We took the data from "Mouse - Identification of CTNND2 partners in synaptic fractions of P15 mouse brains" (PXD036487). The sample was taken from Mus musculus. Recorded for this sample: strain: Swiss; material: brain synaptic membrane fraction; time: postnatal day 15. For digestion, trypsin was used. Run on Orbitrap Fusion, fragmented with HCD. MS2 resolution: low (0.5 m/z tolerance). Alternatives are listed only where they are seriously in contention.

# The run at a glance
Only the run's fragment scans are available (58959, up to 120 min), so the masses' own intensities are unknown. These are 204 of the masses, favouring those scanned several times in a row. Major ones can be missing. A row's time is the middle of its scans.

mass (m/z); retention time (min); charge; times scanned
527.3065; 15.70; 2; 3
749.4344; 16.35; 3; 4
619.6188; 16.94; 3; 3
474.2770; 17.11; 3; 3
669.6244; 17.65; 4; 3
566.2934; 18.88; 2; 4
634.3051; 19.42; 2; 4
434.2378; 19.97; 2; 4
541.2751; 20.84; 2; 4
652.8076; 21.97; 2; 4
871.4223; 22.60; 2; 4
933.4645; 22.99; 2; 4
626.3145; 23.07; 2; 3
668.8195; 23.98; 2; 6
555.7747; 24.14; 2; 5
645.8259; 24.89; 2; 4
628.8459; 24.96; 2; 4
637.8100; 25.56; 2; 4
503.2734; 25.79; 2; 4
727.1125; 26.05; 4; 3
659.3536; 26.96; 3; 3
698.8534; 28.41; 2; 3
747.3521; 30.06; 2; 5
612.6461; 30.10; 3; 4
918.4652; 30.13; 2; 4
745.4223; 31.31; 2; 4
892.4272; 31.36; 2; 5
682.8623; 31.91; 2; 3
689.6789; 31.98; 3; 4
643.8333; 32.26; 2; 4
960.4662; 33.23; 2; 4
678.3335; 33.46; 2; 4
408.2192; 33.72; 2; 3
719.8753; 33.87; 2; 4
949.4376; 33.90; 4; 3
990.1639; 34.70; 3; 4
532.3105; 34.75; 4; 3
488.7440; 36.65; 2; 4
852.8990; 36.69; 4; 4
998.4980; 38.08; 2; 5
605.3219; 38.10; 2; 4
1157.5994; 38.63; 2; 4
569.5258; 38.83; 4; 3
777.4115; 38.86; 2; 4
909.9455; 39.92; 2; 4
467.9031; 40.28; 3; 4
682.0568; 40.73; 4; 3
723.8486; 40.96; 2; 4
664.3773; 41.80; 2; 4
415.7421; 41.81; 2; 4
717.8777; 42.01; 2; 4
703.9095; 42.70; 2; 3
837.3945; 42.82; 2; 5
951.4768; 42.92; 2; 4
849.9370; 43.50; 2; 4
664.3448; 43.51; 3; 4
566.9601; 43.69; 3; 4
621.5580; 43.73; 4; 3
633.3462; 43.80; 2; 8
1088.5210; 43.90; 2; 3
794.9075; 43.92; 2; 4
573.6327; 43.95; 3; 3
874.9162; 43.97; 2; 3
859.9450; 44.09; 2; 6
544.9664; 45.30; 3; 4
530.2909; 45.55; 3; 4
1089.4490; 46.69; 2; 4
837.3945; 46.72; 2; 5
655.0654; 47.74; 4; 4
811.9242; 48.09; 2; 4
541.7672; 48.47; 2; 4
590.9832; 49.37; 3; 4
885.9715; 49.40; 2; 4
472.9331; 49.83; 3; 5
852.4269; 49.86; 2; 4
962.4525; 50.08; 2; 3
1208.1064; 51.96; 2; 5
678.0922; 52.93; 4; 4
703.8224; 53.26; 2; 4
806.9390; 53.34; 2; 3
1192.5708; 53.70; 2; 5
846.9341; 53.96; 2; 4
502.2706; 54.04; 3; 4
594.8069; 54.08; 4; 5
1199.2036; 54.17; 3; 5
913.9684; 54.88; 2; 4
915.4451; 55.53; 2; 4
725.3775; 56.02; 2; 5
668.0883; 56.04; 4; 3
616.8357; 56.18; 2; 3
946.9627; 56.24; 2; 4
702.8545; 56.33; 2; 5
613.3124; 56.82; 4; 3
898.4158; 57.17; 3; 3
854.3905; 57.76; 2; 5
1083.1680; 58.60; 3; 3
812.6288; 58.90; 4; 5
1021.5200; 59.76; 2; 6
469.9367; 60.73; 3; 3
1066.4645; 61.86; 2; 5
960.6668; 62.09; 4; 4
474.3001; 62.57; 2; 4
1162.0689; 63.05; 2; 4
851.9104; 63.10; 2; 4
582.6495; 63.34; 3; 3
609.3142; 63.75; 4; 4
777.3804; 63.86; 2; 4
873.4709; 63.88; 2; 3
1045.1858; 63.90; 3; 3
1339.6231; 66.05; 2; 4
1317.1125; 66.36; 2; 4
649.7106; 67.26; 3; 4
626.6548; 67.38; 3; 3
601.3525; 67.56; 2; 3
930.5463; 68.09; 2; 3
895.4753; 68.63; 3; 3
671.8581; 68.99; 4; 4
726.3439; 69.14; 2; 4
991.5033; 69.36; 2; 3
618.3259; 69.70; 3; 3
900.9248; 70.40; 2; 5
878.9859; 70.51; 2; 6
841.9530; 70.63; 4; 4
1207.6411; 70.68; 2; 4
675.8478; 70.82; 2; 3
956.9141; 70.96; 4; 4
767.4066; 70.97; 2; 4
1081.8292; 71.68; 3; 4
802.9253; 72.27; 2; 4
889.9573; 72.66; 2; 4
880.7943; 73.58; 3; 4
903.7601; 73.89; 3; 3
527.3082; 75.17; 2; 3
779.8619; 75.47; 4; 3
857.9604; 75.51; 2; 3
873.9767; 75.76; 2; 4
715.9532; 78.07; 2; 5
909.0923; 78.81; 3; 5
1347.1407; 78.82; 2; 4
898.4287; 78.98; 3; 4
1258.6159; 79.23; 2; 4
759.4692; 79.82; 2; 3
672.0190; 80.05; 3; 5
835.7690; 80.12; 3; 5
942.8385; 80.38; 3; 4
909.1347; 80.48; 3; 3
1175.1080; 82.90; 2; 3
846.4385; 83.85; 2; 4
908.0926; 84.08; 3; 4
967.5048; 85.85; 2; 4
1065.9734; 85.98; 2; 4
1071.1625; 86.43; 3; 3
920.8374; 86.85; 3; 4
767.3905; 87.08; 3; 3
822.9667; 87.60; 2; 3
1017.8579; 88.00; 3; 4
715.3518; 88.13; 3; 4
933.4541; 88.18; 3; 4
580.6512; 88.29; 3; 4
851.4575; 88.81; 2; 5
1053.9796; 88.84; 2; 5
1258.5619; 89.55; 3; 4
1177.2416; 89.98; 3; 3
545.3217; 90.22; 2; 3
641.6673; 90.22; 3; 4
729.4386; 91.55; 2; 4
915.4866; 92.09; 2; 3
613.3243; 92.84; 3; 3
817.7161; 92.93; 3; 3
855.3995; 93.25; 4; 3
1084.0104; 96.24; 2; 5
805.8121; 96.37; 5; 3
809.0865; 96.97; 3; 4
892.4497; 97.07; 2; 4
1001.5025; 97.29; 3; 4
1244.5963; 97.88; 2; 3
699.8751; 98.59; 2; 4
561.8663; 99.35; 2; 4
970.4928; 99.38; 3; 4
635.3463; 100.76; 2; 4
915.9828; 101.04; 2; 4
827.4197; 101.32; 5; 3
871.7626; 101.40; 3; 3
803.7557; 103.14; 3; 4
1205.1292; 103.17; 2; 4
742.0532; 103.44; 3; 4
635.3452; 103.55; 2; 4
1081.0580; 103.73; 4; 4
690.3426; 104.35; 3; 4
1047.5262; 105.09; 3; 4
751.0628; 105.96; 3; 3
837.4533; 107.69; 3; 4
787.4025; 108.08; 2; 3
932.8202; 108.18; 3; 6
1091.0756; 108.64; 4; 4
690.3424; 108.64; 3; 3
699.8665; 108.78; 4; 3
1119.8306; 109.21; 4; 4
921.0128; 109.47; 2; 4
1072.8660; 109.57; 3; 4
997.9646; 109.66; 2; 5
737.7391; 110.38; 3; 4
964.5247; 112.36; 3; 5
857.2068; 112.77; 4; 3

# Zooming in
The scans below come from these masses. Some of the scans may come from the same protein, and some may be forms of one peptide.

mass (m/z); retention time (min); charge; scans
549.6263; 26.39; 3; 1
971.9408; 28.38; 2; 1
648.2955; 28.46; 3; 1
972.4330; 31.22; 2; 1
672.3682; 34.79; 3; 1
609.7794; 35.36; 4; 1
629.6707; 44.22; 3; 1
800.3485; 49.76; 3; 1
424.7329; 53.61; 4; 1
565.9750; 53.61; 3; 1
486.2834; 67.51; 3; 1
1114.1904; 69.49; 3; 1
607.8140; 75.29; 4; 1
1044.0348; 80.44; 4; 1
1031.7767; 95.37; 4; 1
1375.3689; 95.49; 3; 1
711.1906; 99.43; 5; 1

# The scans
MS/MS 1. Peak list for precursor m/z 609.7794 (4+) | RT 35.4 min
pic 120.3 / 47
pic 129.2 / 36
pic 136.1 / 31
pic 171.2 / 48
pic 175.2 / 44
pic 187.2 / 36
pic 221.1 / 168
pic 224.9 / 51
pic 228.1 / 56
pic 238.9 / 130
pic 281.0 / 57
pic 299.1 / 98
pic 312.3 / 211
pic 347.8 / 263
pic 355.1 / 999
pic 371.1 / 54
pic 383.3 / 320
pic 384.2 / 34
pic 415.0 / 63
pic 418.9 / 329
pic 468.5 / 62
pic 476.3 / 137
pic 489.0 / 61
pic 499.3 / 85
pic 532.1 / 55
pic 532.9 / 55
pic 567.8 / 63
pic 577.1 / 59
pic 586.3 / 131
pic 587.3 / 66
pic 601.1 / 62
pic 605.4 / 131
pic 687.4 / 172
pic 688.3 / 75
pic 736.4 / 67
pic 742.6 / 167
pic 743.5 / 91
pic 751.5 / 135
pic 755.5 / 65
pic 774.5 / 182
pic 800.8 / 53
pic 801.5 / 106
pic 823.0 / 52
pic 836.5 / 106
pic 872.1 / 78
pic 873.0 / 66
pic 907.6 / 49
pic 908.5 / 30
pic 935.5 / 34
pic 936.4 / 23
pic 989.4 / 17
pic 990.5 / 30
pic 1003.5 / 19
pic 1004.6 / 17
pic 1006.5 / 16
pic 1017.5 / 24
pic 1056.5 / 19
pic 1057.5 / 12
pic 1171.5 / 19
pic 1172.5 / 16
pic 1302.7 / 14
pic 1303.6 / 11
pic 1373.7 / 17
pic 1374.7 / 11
Sequence: HSGGHFAAAVQAMDCETHSPQVR (confidence 0.99)
From: Dual specificity tyrosine-phosphorylation-regulated kinase 1A (Dyrk1a, Q61214)
Fragment matches: 175.2 (y1); 499.3 (y4); 586.3 (y5); 1056.5 (y9); 1171.5 (y10); 1302.7 (y11); 1373.7 (y12); 687.4 (y12^2+); 751.5 (y13^2+); 800.8 (y14^2+); 872.1 (y16^2+); 476.3 (b5); 238.9 (b5^2+); 312.3 (b6^2+); 347.8 (b7^2+); 383.3 (b8^2+); 418.9 (b9^2+); 355.1 (b11^3+); 567.8 (b12^2+); 742.6 (b15^2+ or y13-H2O^2+); 836.5 (b9 or y15^2+); 120.3 (immonium F); 587.3 (y5 iso1); 1057.5 (y9 iso1); 1172.5 (y10 iso1); 1303.6 (y11 iso1); 1374.7 (y12 iso1)

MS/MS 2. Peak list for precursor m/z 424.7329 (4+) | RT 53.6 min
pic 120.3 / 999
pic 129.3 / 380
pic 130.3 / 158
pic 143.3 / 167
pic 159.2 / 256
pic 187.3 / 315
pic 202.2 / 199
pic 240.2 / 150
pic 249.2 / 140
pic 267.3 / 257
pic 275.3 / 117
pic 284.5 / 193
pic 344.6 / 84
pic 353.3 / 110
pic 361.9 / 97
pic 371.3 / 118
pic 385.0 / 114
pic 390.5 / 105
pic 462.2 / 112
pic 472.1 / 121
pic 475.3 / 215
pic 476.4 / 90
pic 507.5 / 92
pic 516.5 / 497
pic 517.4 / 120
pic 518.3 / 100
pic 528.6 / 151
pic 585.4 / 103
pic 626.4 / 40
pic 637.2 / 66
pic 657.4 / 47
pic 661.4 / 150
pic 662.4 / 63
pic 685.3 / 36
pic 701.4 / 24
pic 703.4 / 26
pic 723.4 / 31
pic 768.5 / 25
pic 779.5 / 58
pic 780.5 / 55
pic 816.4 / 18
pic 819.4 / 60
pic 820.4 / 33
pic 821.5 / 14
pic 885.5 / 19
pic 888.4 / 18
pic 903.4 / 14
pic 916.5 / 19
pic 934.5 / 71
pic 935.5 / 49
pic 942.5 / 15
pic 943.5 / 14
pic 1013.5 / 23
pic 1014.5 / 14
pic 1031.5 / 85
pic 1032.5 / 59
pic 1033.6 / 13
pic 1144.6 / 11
Sequence: FFEKLPDGTWSLKK (confidence 0.99)
From: Dual specificity tyrosine-phosphorylation-regulated kinase 1A (Dyrk1a, Q61214)
Fragment matches: 275.3 (y2); 475.3 (y4); 661.4 (y5); 819.4 (y7); 1031.5 (y9); 516.5 (y9^2+); 344.6 (y9^3+); 1144.6 (y10); 701.4 (y12^2+); 129.3 (y1-H2O); 371.3 (y3-NH3); 1013.5 (y9-H2O); 507.5 (y9-H2O^2+); 267.3 (a2); 120.3 (immonium F); 159.2 (immonium W); 476.4 (y4 iso1); 662.4 (y5 iso1); 820.4 (y7 iso1); 1014.5 (y9-H2O iso1); 1032.5 (y9 iso1)

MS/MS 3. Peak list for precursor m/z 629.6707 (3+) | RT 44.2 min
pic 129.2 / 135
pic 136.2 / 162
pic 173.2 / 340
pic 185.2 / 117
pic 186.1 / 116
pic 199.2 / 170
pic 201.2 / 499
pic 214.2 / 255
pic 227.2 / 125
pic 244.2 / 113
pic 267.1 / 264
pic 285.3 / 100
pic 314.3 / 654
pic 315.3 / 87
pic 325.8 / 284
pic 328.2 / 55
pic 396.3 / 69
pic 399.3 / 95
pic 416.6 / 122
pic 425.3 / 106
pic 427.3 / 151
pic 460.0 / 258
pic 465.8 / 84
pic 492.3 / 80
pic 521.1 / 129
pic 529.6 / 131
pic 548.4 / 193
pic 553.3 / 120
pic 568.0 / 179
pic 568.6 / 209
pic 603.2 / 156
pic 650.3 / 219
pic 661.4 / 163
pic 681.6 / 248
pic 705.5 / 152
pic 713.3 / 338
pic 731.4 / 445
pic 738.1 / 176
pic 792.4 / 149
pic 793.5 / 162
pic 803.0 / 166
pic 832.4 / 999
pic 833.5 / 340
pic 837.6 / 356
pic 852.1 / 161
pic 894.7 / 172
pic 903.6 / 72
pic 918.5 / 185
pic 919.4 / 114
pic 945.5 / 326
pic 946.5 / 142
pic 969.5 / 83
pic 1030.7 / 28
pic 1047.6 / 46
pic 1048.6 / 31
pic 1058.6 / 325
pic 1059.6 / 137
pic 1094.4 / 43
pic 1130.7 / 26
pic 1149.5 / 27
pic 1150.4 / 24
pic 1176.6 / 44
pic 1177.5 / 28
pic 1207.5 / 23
Sequence: VNAQIGKEEPSFVNINK (confidence 0.99)
From: Erythrocyte membrane protein band 4.1 like 4b (Epb41l4b, A2ALK6)
Fragment matches: 918.5 (y8); 460.0 (y8^2+); 1047.6 (y9); 1176.6 (y10); 681.6 (y12^2+); 738.1 (y13^2+); 492.3 (y13^3+); 837.6 (y15^2+); 894.7 (y16^2+); 214.2 (b2); 285.3 (b3); 969.5 (b9); 1030.7 (y9-NH3); 267.1 (b3-H2O); 396.3 (b4-NH3); 919.4 (y8 iso1); 1177.5 (y10 iso1)

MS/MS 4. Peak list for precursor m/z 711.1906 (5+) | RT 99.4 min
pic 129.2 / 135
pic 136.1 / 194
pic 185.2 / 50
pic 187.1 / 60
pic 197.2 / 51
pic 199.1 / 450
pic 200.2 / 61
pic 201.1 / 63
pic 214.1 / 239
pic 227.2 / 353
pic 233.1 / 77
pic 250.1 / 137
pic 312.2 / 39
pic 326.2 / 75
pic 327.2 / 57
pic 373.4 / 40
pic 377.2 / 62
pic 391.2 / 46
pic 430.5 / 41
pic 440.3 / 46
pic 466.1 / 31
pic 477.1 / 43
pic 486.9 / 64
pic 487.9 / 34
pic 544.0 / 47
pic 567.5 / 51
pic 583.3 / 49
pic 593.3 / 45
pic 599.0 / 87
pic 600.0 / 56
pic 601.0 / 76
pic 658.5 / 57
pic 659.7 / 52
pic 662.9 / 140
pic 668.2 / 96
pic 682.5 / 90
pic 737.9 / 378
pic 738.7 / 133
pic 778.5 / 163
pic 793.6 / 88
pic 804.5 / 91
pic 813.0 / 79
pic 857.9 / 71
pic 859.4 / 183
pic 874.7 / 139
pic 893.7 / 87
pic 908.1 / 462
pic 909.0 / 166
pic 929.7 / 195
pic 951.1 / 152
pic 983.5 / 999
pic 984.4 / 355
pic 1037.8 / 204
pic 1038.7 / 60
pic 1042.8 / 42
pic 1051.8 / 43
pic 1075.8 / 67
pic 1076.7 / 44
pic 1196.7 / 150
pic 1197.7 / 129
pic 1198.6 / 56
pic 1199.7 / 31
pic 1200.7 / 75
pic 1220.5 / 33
Sequence: LLVNYPEPYRSEILDYLFKPNFGASLHILK selected as M+2 (confidence 0.90)
From: Galactocerebrosidase (Galc, P54818)
Fragment matches: 373.4 (y3); 187.1 (y3^2+); 312.2 (y5^2+); 391.2 (y7^2+); 1196.7 (y11); 599.0 (y11^2+); 662.9 (y12^2+); 874.7 (y15^2+); 908.1 (y23^3+); 951.1 (y24^3+); 1037.8 (y26^3+); 227.2 (b2); 326.2 (b3); 440.3 (b4); 129.2 (y1-H2O); 199.1 (a2); 983.5 (b16^2+ or y25^3+); 136.1 (immonium Y); 1197.7 (y11 iso1)

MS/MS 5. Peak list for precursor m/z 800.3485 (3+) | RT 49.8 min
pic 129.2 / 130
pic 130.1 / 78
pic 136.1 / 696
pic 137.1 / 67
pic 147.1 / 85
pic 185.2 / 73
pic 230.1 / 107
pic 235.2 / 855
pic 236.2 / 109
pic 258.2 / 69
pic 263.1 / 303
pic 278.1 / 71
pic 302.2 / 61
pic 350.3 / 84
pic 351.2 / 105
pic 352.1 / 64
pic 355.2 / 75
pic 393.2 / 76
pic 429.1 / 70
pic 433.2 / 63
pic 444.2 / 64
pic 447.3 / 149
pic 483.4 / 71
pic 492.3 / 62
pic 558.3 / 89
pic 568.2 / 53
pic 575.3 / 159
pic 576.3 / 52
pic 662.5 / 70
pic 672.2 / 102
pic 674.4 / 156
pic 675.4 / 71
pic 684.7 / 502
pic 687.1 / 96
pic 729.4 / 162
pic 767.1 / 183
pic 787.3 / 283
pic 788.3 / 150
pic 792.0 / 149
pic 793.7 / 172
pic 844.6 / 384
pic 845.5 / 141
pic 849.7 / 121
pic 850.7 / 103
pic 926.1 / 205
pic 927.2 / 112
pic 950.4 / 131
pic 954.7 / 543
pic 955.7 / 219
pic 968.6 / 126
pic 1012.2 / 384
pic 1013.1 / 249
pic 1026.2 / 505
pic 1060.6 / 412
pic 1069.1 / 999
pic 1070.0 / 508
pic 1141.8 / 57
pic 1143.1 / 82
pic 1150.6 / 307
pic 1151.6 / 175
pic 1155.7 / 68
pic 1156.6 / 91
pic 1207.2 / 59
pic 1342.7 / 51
Sequence: VYNDGYDDDNYDYIVKNGEK (confidence 0.99)
From: Dual specificity tyrosine-phosphorylation-regulated kinase 1A (Dyrk1a, Q61214)
Fragment matches: 147.1 (y1); 447.3 (y4); 575.3 (y5); 674.4 (y6); 950.4 (y8); 1342.7 (y11); 672.2 (y11^2+); 729.4 (y12^2+); 844.6 (y14^2+); 926.1 (y15^2+); 954.7 (y16^2+); 1012.2 (y17^2+); 1069.1 (y18^2+); 1150.6 (y19^2+); 263.1 (b2); 492.3 (b4); 258.2 (y2-H2O); 429.1 (y4-H2O); 558.3 (y5-NH3); 235.2 (a2); 787.3 (y13^2+ or y7); 136.1 (immonium Y); 576.3 (y5 iso1); 675.4 (y6 iso1)

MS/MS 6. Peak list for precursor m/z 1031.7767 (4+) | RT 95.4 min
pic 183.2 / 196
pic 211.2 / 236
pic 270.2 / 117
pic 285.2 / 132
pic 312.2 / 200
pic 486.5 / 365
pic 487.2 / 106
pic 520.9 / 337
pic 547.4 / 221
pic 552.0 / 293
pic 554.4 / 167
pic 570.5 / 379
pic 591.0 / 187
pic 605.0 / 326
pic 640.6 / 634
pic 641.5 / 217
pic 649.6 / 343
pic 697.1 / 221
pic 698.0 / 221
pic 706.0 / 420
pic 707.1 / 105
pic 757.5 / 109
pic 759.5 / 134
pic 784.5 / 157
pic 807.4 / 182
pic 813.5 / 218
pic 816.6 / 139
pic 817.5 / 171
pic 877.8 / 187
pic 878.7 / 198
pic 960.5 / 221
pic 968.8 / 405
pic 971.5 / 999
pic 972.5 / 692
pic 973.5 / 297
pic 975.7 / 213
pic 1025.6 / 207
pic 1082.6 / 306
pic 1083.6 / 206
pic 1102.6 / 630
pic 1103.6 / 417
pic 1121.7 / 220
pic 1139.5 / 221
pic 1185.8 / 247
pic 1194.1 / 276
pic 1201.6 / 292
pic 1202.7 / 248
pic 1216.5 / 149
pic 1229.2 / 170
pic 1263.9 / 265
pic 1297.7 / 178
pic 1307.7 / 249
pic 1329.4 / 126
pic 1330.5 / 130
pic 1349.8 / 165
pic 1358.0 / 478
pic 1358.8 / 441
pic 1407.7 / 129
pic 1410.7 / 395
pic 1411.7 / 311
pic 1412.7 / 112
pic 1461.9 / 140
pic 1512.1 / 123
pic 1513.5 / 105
Sequence: RQPSISDQQVSALPYSDQIQQPLTNQVMPDIVMLQR (confidence 0.90)
From: Dual specificity tyrosine-phosphorylation-regulated kinase 1A (Dyrk1a, Q61214)
Fragment matches: 547.4 (y4); 759.5 (y6); 971.5 (y8); 486.5 (y8^2+); 1102.6 (y9); 552.0 (y9^2+); 1201.6 (y10); 1358.0 (y23^2+); 285.2 (b2); 784.5 (b7); 520.9 (b9^2+); 1139.5 (b10); 570.5 (b10^2+); 1297.7 (b12); 649.6 (b12^2+); 1410.7 (b13); 706.0 (b13^2+); 1121.7 (b20^2+); 1185.8 (b21^2+); 1512.1 (b27^2+); 554.4 (a5); 972.5 (y8 iso1); 1103.6 (y9 iso1); 1202.7 (y10 iso1); 1411.7 (b13 iso1)

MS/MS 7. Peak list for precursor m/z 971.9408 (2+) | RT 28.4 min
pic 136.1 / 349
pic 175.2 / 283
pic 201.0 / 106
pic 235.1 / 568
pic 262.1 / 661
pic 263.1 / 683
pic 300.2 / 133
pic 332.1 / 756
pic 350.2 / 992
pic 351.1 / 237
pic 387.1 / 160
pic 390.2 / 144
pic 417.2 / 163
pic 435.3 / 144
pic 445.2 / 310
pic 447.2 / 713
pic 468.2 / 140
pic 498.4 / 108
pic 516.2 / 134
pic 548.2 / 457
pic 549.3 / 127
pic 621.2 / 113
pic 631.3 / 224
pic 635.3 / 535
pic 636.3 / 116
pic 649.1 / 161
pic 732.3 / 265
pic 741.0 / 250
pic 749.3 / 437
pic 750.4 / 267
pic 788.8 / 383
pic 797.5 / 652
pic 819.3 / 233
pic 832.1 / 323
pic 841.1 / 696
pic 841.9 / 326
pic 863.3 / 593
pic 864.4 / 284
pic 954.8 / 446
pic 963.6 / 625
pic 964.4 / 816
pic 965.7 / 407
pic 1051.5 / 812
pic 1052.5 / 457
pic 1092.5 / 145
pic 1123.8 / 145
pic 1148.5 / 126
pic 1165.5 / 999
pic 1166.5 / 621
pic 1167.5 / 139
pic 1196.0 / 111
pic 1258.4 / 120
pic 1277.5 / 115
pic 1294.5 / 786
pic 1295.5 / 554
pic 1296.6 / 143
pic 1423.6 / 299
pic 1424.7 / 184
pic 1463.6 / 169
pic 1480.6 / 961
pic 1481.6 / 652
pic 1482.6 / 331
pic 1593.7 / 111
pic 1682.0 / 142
Sequence: VYSLGEENSTNNSTGQSR (confidence 0.99)
From: Vang-like protein 2 (Vangl2, Q91ZD4)
Fragment matches: 175.2 (y1); 262.1 (y2); 390.2 (y3); 447.2 (y4); 548.2 (y5); 635.3 (y6); 749.3 (y7); 863.3 (y8); 964.4 (y9); 1051.5 (y10); 1165.5 (y11); 1294.5 (y12); 1423.6 (y13); 1480.6 (y14); 741.0 (y14^2+); 1593.7 (y15); 797.5 (y15^2+); 841.1 (y16^2+); 263.1 (b2); 350.2 (b3); 732.3 (y7-NH3); 1148.5 (y11-NH3); 1277.5 (y12-NH3); 1463.6 (y14-NH3); 332.1 (b3-H2O); 445.2 (b4-H2O); 631.3 (b6-H2O); 235.1 (a2); 435.3 (a4); 621.2 (a6); 136.1 (immonium Y); 351.1 (b3 iso1); 549.3 (y5 iso1); 636.3 (y6 iso1); 750.4 (y7 iso1); 1052.5 (y10 iso1); 1166.5 (y11 iso1); 1295.5 (y12 iso1); 1424.7 (y13 iso1); 1481.6 (y14 iso1)

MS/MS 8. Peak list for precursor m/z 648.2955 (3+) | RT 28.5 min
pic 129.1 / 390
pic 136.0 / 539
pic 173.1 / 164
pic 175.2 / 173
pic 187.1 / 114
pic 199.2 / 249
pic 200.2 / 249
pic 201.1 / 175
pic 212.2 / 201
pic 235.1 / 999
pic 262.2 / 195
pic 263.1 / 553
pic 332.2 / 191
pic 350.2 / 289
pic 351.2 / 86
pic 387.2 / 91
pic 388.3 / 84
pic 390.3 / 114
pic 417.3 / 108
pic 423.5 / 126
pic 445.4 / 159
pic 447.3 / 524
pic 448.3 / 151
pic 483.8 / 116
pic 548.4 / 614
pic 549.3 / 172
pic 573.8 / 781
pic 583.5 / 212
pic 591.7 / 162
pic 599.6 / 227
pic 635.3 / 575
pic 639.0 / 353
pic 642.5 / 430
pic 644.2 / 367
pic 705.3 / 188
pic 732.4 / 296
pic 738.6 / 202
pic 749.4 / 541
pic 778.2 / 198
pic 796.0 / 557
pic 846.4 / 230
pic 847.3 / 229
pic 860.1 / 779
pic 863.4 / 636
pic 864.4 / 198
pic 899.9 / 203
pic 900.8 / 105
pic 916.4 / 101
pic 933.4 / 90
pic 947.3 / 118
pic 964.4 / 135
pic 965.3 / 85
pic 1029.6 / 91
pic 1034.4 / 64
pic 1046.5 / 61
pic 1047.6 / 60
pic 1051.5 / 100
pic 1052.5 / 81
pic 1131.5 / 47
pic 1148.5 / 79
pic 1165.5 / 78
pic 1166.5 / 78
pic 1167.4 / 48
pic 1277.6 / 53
The same neutral mass as scan 7, in a different charge state and at about the same time. The peaks in common include scan 7's y4, y5, y6, y7, y8, y9, y10 and y11.
Sequence: VYSLGEENSTNNSTGQSR (confidence 0.99)
From: Vang-like protein 2 (Vangl2, Q91ZD4)
Fragment matches: 175.2 (y1); 262.2 (y2); 390.3 (y3); 447.3 (y4); 548.4 (y5); 635.3 (y6); 749.4 (y7); 863.4 (y8); 964.4 (y9); 1051.5 (y10); 1165.5 (y11); 583.5 (y11^2+); 263.1 (b2); 350.2 (b3); 846.4 (y8-NH3); 1034.4 (y10-NH3); 1148.5 (y11-NH3); 1277.6 (y12-NH3); 332.2 (b3-H2O); 235.1 (a2); 642.5 (precursor-H2O^3+); 136.0 (immonium Y); 351.2 (b3 iso1); 448.3 (y4 iso1); 549.3 (y5 iso1); 965.3 (y9 iso1); 1052.5 (y10 iso1)

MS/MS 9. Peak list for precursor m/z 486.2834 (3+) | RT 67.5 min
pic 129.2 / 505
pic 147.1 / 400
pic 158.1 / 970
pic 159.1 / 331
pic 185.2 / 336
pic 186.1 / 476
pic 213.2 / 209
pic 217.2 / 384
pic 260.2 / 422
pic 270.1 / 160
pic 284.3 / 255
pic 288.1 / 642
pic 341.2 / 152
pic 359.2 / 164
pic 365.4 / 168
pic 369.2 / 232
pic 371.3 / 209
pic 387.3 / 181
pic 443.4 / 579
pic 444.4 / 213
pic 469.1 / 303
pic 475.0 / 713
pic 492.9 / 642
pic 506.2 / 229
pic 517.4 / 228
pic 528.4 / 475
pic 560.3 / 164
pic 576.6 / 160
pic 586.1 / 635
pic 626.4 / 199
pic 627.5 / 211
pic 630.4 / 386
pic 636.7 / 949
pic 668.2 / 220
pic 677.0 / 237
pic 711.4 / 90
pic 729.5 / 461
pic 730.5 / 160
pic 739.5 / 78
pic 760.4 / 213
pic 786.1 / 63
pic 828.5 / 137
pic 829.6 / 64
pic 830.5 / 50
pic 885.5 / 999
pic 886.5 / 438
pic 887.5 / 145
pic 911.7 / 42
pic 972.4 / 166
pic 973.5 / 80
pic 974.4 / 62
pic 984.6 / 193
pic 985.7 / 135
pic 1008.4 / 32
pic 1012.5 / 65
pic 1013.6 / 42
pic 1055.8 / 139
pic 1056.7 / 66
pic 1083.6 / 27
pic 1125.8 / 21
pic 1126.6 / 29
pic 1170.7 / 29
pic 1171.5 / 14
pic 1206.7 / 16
Sequence: NATDAVGVVLKELK (confidence 0.99)
From: Small ribosomal subunit protein mS29 (Dap3, Q9ER88)
Fragment matches: 147.1 (y1); 260.2 (y2); 517.4 (y4); 630.4 (y5); 729.5 (y6); 365.4 (y6^2+); 828.5 (y7); 885.5 (y8); 443.4 (y8^2+); 984.6 (y9); 492.9 (y9^2+); 1055.8 (y10); 528.4 (y10^2+); 1170.7 (y11); 586.1 (y11^2+); 636.7 (y12^2+); 186.1 (b2); 371.3 (y3-H2O); 627.5 (y12-H2O^2+); 270.1 (b3-NH3); 158.1 (a2); 711.4 (y6-H2O or b8-NH3); 730.5 (y6 iso1); 829.6 (y7 iso1); 886.5 (y8 iso1); 985.7 (y9 iso1); 1056.7 (y10 iso1); 1171.5 (y11 iso1)

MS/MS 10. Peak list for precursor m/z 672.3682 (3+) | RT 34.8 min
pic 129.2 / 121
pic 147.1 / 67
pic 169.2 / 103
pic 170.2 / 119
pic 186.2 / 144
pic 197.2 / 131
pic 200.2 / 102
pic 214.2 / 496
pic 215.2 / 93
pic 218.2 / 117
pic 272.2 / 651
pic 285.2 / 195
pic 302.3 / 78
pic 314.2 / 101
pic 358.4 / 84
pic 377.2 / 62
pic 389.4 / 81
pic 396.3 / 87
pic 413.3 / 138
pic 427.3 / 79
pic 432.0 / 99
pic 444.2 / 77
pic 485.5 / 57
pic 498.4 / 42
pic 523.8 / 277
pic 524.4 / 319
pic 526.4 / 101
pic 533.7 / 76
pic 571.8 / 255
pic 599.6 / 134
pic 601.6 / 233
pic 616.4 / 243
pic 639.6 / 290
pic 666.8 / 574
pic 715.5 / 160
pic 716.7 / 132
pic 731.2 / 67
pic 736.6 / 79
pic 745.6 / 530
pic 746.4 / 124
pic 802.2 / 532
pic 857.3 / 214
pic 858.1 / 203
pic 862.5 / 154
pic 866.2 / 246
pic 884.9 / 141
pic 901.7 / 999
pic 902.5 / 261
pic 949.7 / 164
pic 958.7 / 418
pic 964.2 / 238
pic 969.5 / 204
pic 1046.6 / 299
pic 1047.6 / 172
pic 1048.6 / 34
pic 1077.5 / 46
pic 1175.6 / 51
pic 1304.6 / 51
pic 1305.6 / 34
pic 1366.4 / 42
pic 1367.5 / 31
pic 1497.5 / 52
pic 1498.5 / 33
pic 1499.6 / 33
Compared with scan 3, this peptide measures about 128.09 Da heavier. The peaks in common include that scan's b2, b3 and b9. Moved by the same mass, divided by the ion's charge: that scan's y8 to 1046.6 (y9 here), y8^2+ to 523.8 (y9^2+ here), y9 to 1175.6 (y10 here), y10 to 1304.6 (y11 here), y12^2+ to 745.6 (y13^2+ here).
Sequence: VNAQIGKEEPSFVNINKK (confidence 0.99)
From: Erythrocyte membrane protein band 4.1 like 4b (Epb41l4b, A2ALK6)
Fragment matches: 147.1 (y1); 389.4 (y3); 616.4 (y5); 715.5 (y6); 358.4 (y6^2+); 862.5 (y7); 432.0 (y7^2+); 949.7 (y8); 1046.6 (y9); 523.8 (y9^2+); 1175.6 (y10); 1304.6 (y11); 745.6 (y13^2+); 802.2 (y14^2+); 866.2 (y15^2+); 901.7 (y16^2+); 601.6 (y16^3+); 958.7 (y17^2+); 639.6 (y17^3+); 214.2 (b2); 285.2 (b3); 413.3 (b4); 526.4 (b5); 969.5 (b9); 485.5 (b9^2+); 533.7 (b10^2+); 129.2 (y1-H2O); 736.6 (y13-H2O^2+); 857.3 (y15-H2O^2+); 396.3 (b4-NH3); 186.2 (a2); 498.4 (a5); 1047.6 (y9 iso1); 1305.6 (y11 iso1)

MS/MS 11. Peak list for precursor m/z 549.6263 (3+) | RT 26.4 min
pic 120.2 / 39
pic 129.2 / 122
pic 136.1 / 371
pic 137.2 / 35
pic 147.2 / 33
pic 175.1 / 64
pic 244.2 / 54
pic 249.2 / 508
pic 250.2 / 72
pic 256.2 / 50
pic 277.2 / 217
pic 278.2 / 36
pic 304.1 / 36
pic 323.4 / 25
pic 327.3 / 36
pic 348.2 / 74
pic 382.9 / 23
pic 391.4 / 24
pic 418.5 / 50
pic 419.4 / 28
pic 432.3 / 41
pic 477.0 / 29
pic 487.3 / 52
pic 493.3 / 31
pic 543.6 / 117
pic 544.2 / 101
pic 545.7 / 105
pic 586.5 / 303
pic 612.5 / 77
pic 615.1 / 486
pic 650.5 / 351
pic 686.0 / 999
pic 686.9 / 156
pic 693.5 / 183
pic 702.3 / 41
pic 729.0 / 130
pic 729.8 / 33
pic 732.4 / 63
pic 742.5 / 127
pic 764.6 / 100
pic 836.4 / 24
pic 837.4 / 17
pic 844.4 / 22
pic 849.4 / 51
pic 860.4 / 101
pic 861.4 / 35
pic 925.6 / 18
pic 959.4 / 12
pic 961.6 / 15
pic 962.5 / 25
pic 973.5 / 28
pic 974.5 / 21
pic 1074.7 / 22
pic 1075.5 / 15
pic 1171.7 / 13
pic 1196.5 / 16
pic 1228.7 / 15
Sequence: YLAAGPTIQYHKER (confidence 0.99)
From: Vang-like protein 2 (Vangl2, Q91ZD4)
Fragment matches: 175.1 (y1); 304.1 (y2); 432.3 (y3); 732.4 (y5); 860.4 (y6); 973.5 (y7); 487.3 (y7^2+); 1074.7 (y8); 1171.7 (y9); 586.5 (y9^2+); 1228.7 (y10); 615.1 (y10^2+); 650.5 (y11^2+); 686.0 (y12^2+); 742.5 (y13^2+); 277.2 (b2); 348.2 (b3); 249.2 (a2); 543.6 (precursor-H2O^3+); 136.1 (immonium Y); 861.4 (y6 iso1); 974.5 (y7 iso1); 1075.5 (y8 iso1)

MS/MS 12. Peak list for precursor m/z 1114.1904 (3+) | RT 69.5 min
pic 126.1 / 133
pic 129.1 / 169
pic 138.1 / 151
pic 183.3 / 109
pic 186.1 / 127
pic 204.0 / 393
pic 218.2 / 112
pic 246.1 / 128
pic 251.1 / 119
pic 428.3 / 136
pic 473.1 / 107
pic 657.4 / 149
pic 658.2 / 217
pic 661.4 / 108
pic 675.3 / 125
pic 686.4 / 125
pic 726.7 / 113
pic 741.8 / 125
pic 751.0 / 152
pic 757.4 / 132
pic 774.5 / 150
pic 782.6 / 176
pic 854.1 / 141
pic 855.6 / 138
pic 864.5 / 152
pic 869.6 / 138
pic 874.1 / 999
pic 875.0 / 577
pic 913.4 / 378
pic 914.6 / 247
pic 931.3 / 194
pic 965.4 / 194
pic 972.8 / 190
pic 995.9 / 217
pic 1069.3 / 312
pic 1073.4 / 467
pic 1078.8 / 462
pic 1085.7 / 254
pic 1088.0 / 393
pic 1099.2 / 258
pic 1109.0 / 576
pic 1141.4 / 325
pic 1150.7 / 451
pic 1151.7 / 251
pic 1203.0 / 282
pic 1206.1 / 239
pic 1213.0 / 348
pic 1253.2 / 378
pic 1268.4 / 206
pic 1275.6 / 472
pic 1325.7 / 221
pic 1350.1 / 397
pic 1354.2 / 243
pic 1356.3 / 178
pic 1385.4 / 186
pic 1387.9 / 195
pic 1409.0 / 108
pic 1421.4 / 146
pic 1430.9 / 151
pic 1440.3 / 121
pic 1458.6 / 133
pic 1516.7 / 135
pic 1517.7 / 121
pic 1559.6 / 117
Sequence: no peptide assigned

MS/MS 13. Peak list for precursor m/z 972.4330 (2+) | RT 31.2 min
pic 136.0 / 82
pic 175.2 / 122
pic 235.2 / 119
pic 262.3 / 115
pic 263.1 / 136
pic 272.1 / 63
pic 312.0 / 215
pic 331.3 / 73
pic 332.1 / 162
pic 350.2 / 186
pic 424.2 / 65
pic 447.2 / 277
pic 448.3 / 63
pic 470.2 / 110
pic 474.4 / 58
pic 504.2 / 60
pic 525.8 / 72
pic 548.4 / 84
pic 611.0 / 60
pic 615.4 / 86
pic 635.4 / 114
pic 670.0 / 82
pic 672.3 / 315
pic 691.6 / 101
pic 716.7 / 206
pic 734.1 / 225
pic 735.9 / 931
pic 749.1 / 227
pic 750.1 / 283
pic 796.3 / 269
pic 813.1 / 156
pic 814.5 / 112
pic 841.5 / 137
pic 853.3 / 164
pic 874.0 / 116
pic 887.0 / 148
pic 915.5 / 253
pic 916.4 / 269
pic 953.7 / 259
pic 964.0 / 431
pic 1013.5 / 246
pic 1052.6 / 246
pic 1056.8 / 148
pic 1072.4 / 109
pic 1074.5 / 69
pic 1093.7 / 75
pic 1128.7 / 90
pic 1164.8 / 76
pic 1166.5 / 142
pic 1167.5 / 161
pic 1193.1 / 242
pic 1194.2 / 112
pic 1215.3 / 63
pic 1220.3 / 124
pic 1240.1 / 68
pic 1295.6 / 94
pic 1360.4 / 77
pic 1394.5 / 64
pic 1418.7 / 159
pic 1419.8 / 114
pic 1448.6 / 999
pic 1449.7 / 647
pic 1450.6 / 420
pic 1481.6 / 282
Relative to scan 7, the neutral mass is about 0.98 Da heavier. The peaks in common include that scan's b2, b3, y1, y2, y4, y5, y6 and y16^2+.
Sequence: VYSLGEENSTN(+0.98)NSTGQSR (confidence 0.55) or VYSLGEENSTNN(+0.98)STGQSR (confidence 0.35) or VYSLGEEN(+0.98)STNNSTGQSR (confidence 0.05)
From: Vang-like protein 2 (Vangl2, Q91ZD4)
Fragment matches (first sequence): 175.2 (y1); 262.3 (y2); 447.2 (y4); 548.4 (y5); 635.4 (y6); 1052.6 (y10); 1166.5 (y11); 1295.6 (y12); 1481.6 (y14); 841.5 (y16^2+); 263.1 (b2); 350.2 (b3); 474.4 (y9-H2O^2+); 332.1 (b3-H2O); 235.2 (a2); 136.0 (immonium Y); 448.3 (y4 iso1)

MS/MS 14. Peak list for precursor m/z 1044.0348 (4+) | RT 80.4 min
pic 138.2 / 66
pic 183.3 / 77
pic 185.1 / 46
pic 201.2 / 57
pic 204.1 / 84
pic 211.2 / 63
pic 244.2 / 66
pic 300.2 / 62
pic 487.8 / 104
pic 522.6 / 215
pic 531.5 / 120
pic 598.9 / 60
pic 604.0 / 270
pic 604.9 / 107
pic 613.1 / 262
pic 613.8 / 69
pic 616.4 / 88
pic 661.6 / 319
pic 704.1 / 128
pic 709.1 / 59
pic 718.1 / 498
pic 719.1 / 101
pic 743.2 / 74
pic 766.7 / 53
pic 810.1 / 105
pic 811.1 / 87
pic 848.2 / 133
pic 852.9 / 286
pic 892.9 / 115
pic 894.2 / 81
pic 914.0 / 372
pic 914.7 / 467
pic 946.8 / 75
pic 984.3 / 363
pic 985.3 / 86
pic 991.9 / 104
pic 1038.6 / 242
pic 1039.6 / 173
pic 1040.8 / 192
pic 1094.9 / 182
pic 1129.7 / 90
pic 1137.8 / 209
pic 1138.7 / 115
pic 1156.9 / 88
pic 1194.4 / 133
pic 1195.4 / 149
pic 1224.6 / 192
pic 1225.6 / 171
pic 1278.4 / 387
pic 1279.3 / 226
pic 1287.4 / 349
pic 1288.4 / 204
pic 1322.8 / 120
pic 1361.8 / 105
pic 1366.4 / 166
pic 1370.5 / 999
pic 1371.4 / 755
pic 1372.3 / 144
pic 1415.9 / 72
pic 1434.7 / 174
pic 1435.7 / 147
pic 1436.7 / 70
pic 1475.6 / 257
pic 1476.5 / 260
Sequence: WRPHSPNVSYPLPSPALSPTERLPFSLEENGGTPFAPK (confidence 0.90)
From: Erythrocyte membrane protein band 4.1 like 4b (Epb41l4b, A2ALK6)
Fragment matches: 244.2 (y2); 1137.8 (y21^2+); 1194.4 (y22^2+); 1278.4 (y24^2+); 1370.5 (y26^2+); 914.0 (y26^3+); 1475.6 (y28^2+); 984.3 (y28^3+); 1038.6 (y29^3+); 487.8 (b8^2+); 531.5 (b9^2+); 1224.6 (b10); 613.1 (b10^2+); 661.6 (b11^2+); 1434.7 (b12); 718.1 (b12^2+); 810.1 (b14^2+); 1287.4 (b35^3+); 852.9 (y24^3+ or y16^2+); 1225.6 (b10 iso1); 1435.7 (b12 iso1)

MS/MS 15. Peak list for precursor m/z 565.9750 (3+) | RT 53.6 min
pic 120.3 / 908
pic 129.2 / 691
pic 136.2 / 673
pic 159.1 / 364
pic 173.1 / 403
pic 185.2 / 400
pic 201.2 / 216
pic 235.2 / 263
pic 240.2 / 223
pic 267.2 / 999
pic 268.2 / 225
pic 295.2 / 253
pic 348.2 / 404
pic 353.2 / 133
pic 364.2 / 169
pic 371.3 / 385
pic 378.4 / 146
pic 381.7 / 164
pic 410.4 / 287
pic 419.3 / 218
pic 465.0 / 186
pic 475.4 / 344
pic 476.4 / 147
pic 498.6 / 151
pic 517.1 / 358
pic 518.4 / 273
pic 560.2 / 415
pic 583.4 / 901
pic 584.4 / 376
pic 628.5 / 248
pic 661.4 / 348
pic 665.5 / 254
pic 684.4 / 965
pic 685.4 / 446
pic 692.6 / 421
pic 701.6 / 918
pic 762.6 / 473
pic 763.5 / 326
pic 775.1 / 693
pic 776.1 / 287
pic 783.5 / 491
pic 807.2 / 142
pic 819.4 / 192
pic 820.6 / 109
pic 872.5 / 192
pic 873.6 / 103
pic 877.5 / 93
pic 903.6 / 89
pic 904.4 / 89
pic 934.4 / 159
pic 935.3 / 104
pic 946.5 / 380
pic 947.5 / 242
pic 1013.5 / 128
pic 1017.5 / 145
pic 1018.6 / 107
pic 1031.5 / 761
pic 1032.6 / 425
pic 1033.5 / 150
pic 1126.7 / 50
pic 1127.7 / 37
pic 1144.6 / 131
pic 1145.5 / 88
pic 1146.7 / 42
Same neutral mass as scan 2, at another charge and at about the same time. The peaks in common include that scan's y4, y5, y7, y9, y10 and y12^2+.
Sequence: FFEKLPDGTWSLKK (confidence 0.99)
From: Dual specificity tyrosine-phosphorylation-regulated kinase 1A (Dyrk1a, Q61214)
Fragment matches: 475.4 (y4); 661.4 (y5); 762.6 (y6); 819.4 (y7); 410.4 (y7^2+); 1031.5 (y9); 1144.6 (y10); 701.6 (y12^2+); 775.1 (y13^2+); 517.1 (y13^3+); 295.2 (b2); 665.5 (b5); 877.5 (b7); 518.4 (b9^2+); 129.2 (y1-H2O); 1126.7 (y10-H2O); 1017.5 (b9-H2O); 267.2 (a2); 381.7 (b6^2+ or y6^2+); 934.4 (b8 or y8); 560.2 (precursor-H2O^3+); 120.3 (immonium F); 159.1 (immonium W); 476.4 (y4 iso1); 820.6 (y7 iso1); 1018.6 (b9-H2O iso1); 1032.6 (y9 iso1); 1145.5 (y10 iso1)

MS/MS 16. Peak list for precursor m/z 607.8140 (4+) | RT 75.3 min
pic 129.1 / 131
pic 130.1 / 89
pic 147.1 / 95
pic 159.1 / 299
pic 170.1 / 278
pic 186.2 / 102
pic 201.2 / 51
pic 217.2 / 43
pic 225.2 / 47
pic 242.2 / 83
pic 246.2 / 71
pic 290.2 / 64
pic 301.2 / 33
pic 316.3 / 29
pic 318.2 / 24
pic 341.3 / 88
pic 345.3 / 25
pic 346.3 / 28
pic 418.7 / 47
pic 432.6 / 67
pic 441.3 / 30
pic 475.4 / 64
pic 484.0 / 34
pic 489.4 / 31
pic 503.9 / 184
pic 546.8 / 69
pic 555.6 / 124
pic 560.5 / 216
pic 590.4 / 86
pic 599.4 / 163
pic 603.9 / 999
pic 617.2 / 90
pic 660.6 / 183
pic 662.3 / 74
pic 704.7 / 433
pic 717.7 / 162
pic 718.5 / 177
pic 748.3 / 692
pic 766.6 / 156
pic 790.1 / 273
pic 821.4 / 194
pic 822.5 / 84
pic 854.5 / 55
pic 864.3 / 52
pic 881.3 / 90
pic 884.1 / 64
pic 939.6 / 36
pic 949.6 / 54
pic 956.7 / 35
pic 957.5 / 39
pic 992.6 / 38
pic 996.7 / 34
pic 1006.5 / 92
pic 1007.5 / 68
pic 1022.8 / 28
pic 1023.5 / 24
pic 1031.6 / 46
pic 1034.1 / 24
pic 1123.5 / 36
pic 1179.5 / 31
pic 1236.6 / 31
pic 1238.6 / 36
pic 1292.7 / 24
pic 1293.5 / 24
Sequence: WMDRYEIDSLIGKGSFGQVVK (confidence 0.99)
From: Dual specificity tyrosine-phosphorylation-regulated kinase 1A (Dyrk1a, Q61214)
Fragment matches: 147.1 (y1); 246.2 (y2); 345.3 (y3); 821.4 (y8); 949.6 (y9); 475.4 (y9^2+); 1006.5 (y10); 503.9 (y10^2+); 560.5 (y11^2+); 617.2 (y12^2+); 660.6 (y13^2+); 717.7 (y14^2+); 704.7 (y19^3+); 748.3 (y20^3+); 318.2 (b2); 881.3 (b6); 441.3 (b6^2+); 129.1 (y1-H2O); 864.3 (b6-NH3); 1179.5 (b9-NH3); 290.2 (a2); 555.6 (b14^3+ or b8^2+); 159.1 (immonium W); 822.5 (y8 iso1); 1007.5 (y10 iso1)

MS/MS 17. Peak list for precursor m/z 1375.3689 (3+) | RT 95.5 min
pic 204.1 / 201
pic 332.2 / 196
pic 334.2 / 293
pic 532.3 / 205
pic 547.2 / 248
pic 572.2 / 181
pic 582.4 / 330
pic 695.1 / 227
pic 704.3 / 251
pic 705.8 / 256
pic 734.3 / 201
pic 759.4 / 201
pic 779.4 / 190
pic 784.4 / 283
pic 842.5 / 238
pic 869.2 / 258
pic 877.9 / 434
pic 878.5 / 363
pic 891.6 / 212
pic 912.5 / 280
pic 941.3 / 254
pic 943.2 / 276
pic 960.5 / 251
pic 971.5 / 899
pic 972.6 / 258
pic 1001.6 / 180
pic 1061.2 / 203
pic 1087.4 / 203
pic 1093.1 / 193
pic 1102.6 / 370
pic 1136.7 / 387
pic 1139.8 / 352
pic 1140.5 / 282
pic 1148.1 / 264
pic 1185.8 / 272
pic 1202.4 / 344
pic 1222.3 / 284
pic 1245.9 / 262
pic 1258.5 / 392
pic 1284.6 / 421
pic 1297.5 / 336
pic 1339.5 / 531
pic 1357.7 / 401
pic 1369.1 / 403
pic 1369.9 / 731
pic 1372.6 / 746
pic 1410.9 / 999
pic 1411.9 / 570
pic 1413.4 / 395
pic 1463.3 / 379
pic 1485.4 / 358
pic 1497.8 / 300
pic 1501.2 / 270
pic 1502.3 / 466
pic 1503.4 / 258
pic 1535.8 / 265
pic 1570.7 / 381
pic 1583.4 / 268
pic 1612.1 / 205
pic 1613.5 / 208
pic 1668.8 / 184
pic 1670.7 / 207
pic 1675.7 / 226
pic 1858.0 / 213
The same neutral mass as scan 6, in a different charge state and at about the same time. Recurring here: that scan's b12, b13, b21^2+, y4, y6, y8, y9 and y23^2+.
Sequence: RQPSISDQQVSALPYSDQIQQPLTNQVMPDIVMLQR (confidence 0.90)
From: Dual specificity tyrosine-phosphorylation-regulated kinase 1A (Dyrk1a, Q61214)
Fragment matches: 547.2 (y4); 759.4 (y6); 971.5 (y8); 1102.6 (y9); 1357.7 (y23^2+); 582.4 (b5); 784.4 (b7); 912.5 (b8); 1139.8 (b10); 1297.5 (b12); 1410.9 (b13); 1185.8 (b21^2+); 1670.7 (b15 or y29^2+); 972.6 (y8 iso1); 1411.9 (b13 iso1)

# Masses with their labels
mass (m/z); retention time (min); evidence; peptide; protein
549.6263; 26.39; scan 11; YLAAGPTIQYHKER; Vangl2
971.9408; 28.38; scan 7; VYSLGEENSTNNSTGQSR; Vangl2
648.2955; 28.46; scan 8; VYSLGEENSTNNSTGQSR; Vangl2
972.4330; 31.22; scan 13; VYSLGEENSTN(+0.98)NSTGQSR (site uncertain); Vangl2
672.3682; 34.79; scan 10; VNAQIGKEEPSFVNINKK; Epb41l4b
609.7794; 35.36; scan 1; HSGGHFAAAVQAMDCETHSPQVR; Dyrk1a
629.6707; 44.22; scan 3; VNAQIGKEEPSFVNINK; Epb41l4b
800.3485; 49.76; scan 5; VYNDGYDDDNYDYIVKNGEK; Dyrk1a
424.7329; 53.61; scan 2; FFEKLPDGTWSLKK; Dyrk1a
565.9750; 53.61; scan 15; FFEKLPDGTWSLKK; Dyrk1a
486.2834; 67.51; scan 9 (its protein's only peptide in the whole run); NATDAVGVVLKELK; Dap3 (rests on one peptide)
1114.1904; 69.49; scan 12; unknown; -
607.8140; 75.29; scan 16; WMDRYEIDSLIGKGSFGQVVK; Dyrk1a
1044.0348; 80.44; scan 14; WRPHSPNVSYPLPSPALSPTERLPFSLEENGGTPFAPK; Epb41l4b
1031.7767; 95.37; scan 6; RQPSISDQQVSALPYSDQIQQPLTNQVMPDIVMLQR; Dyrk1a
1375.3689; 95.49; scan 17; RQPSISDQQVSALPYSDQIQQPLTNQVMPDIVMLQR; Dyrk1a
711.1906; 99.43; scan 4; LLVNYPEPYRSEILDYLFKPNFGASLHILK selected as M+2; Galc

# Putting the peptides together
- Scans 1, 2, 5, 6, 15, 16 and 17: 5 peptides of Dual specificity tyrosine-phosphorylation-regulated kinase 1A (Dyrk1a, Q61214). These scans cover residues 44-79, 135-175, 394-407 and 537-559 of its 763 residues.
- Scans 3, 10 and 14: 3 peptides of Erythrocyte membrane protein band 4.1 like 4b (Epb41l4b, A2ALK6). These scans cover residues 462-499 and 618-635 of its 899 residues.
- Scans 7, 8, 11 and 13: 2 peptides of Vang-like protein 2 (Vangl2, Q91ZD4). These scans cover residues 307-324 and 441-454 of its 521 residues.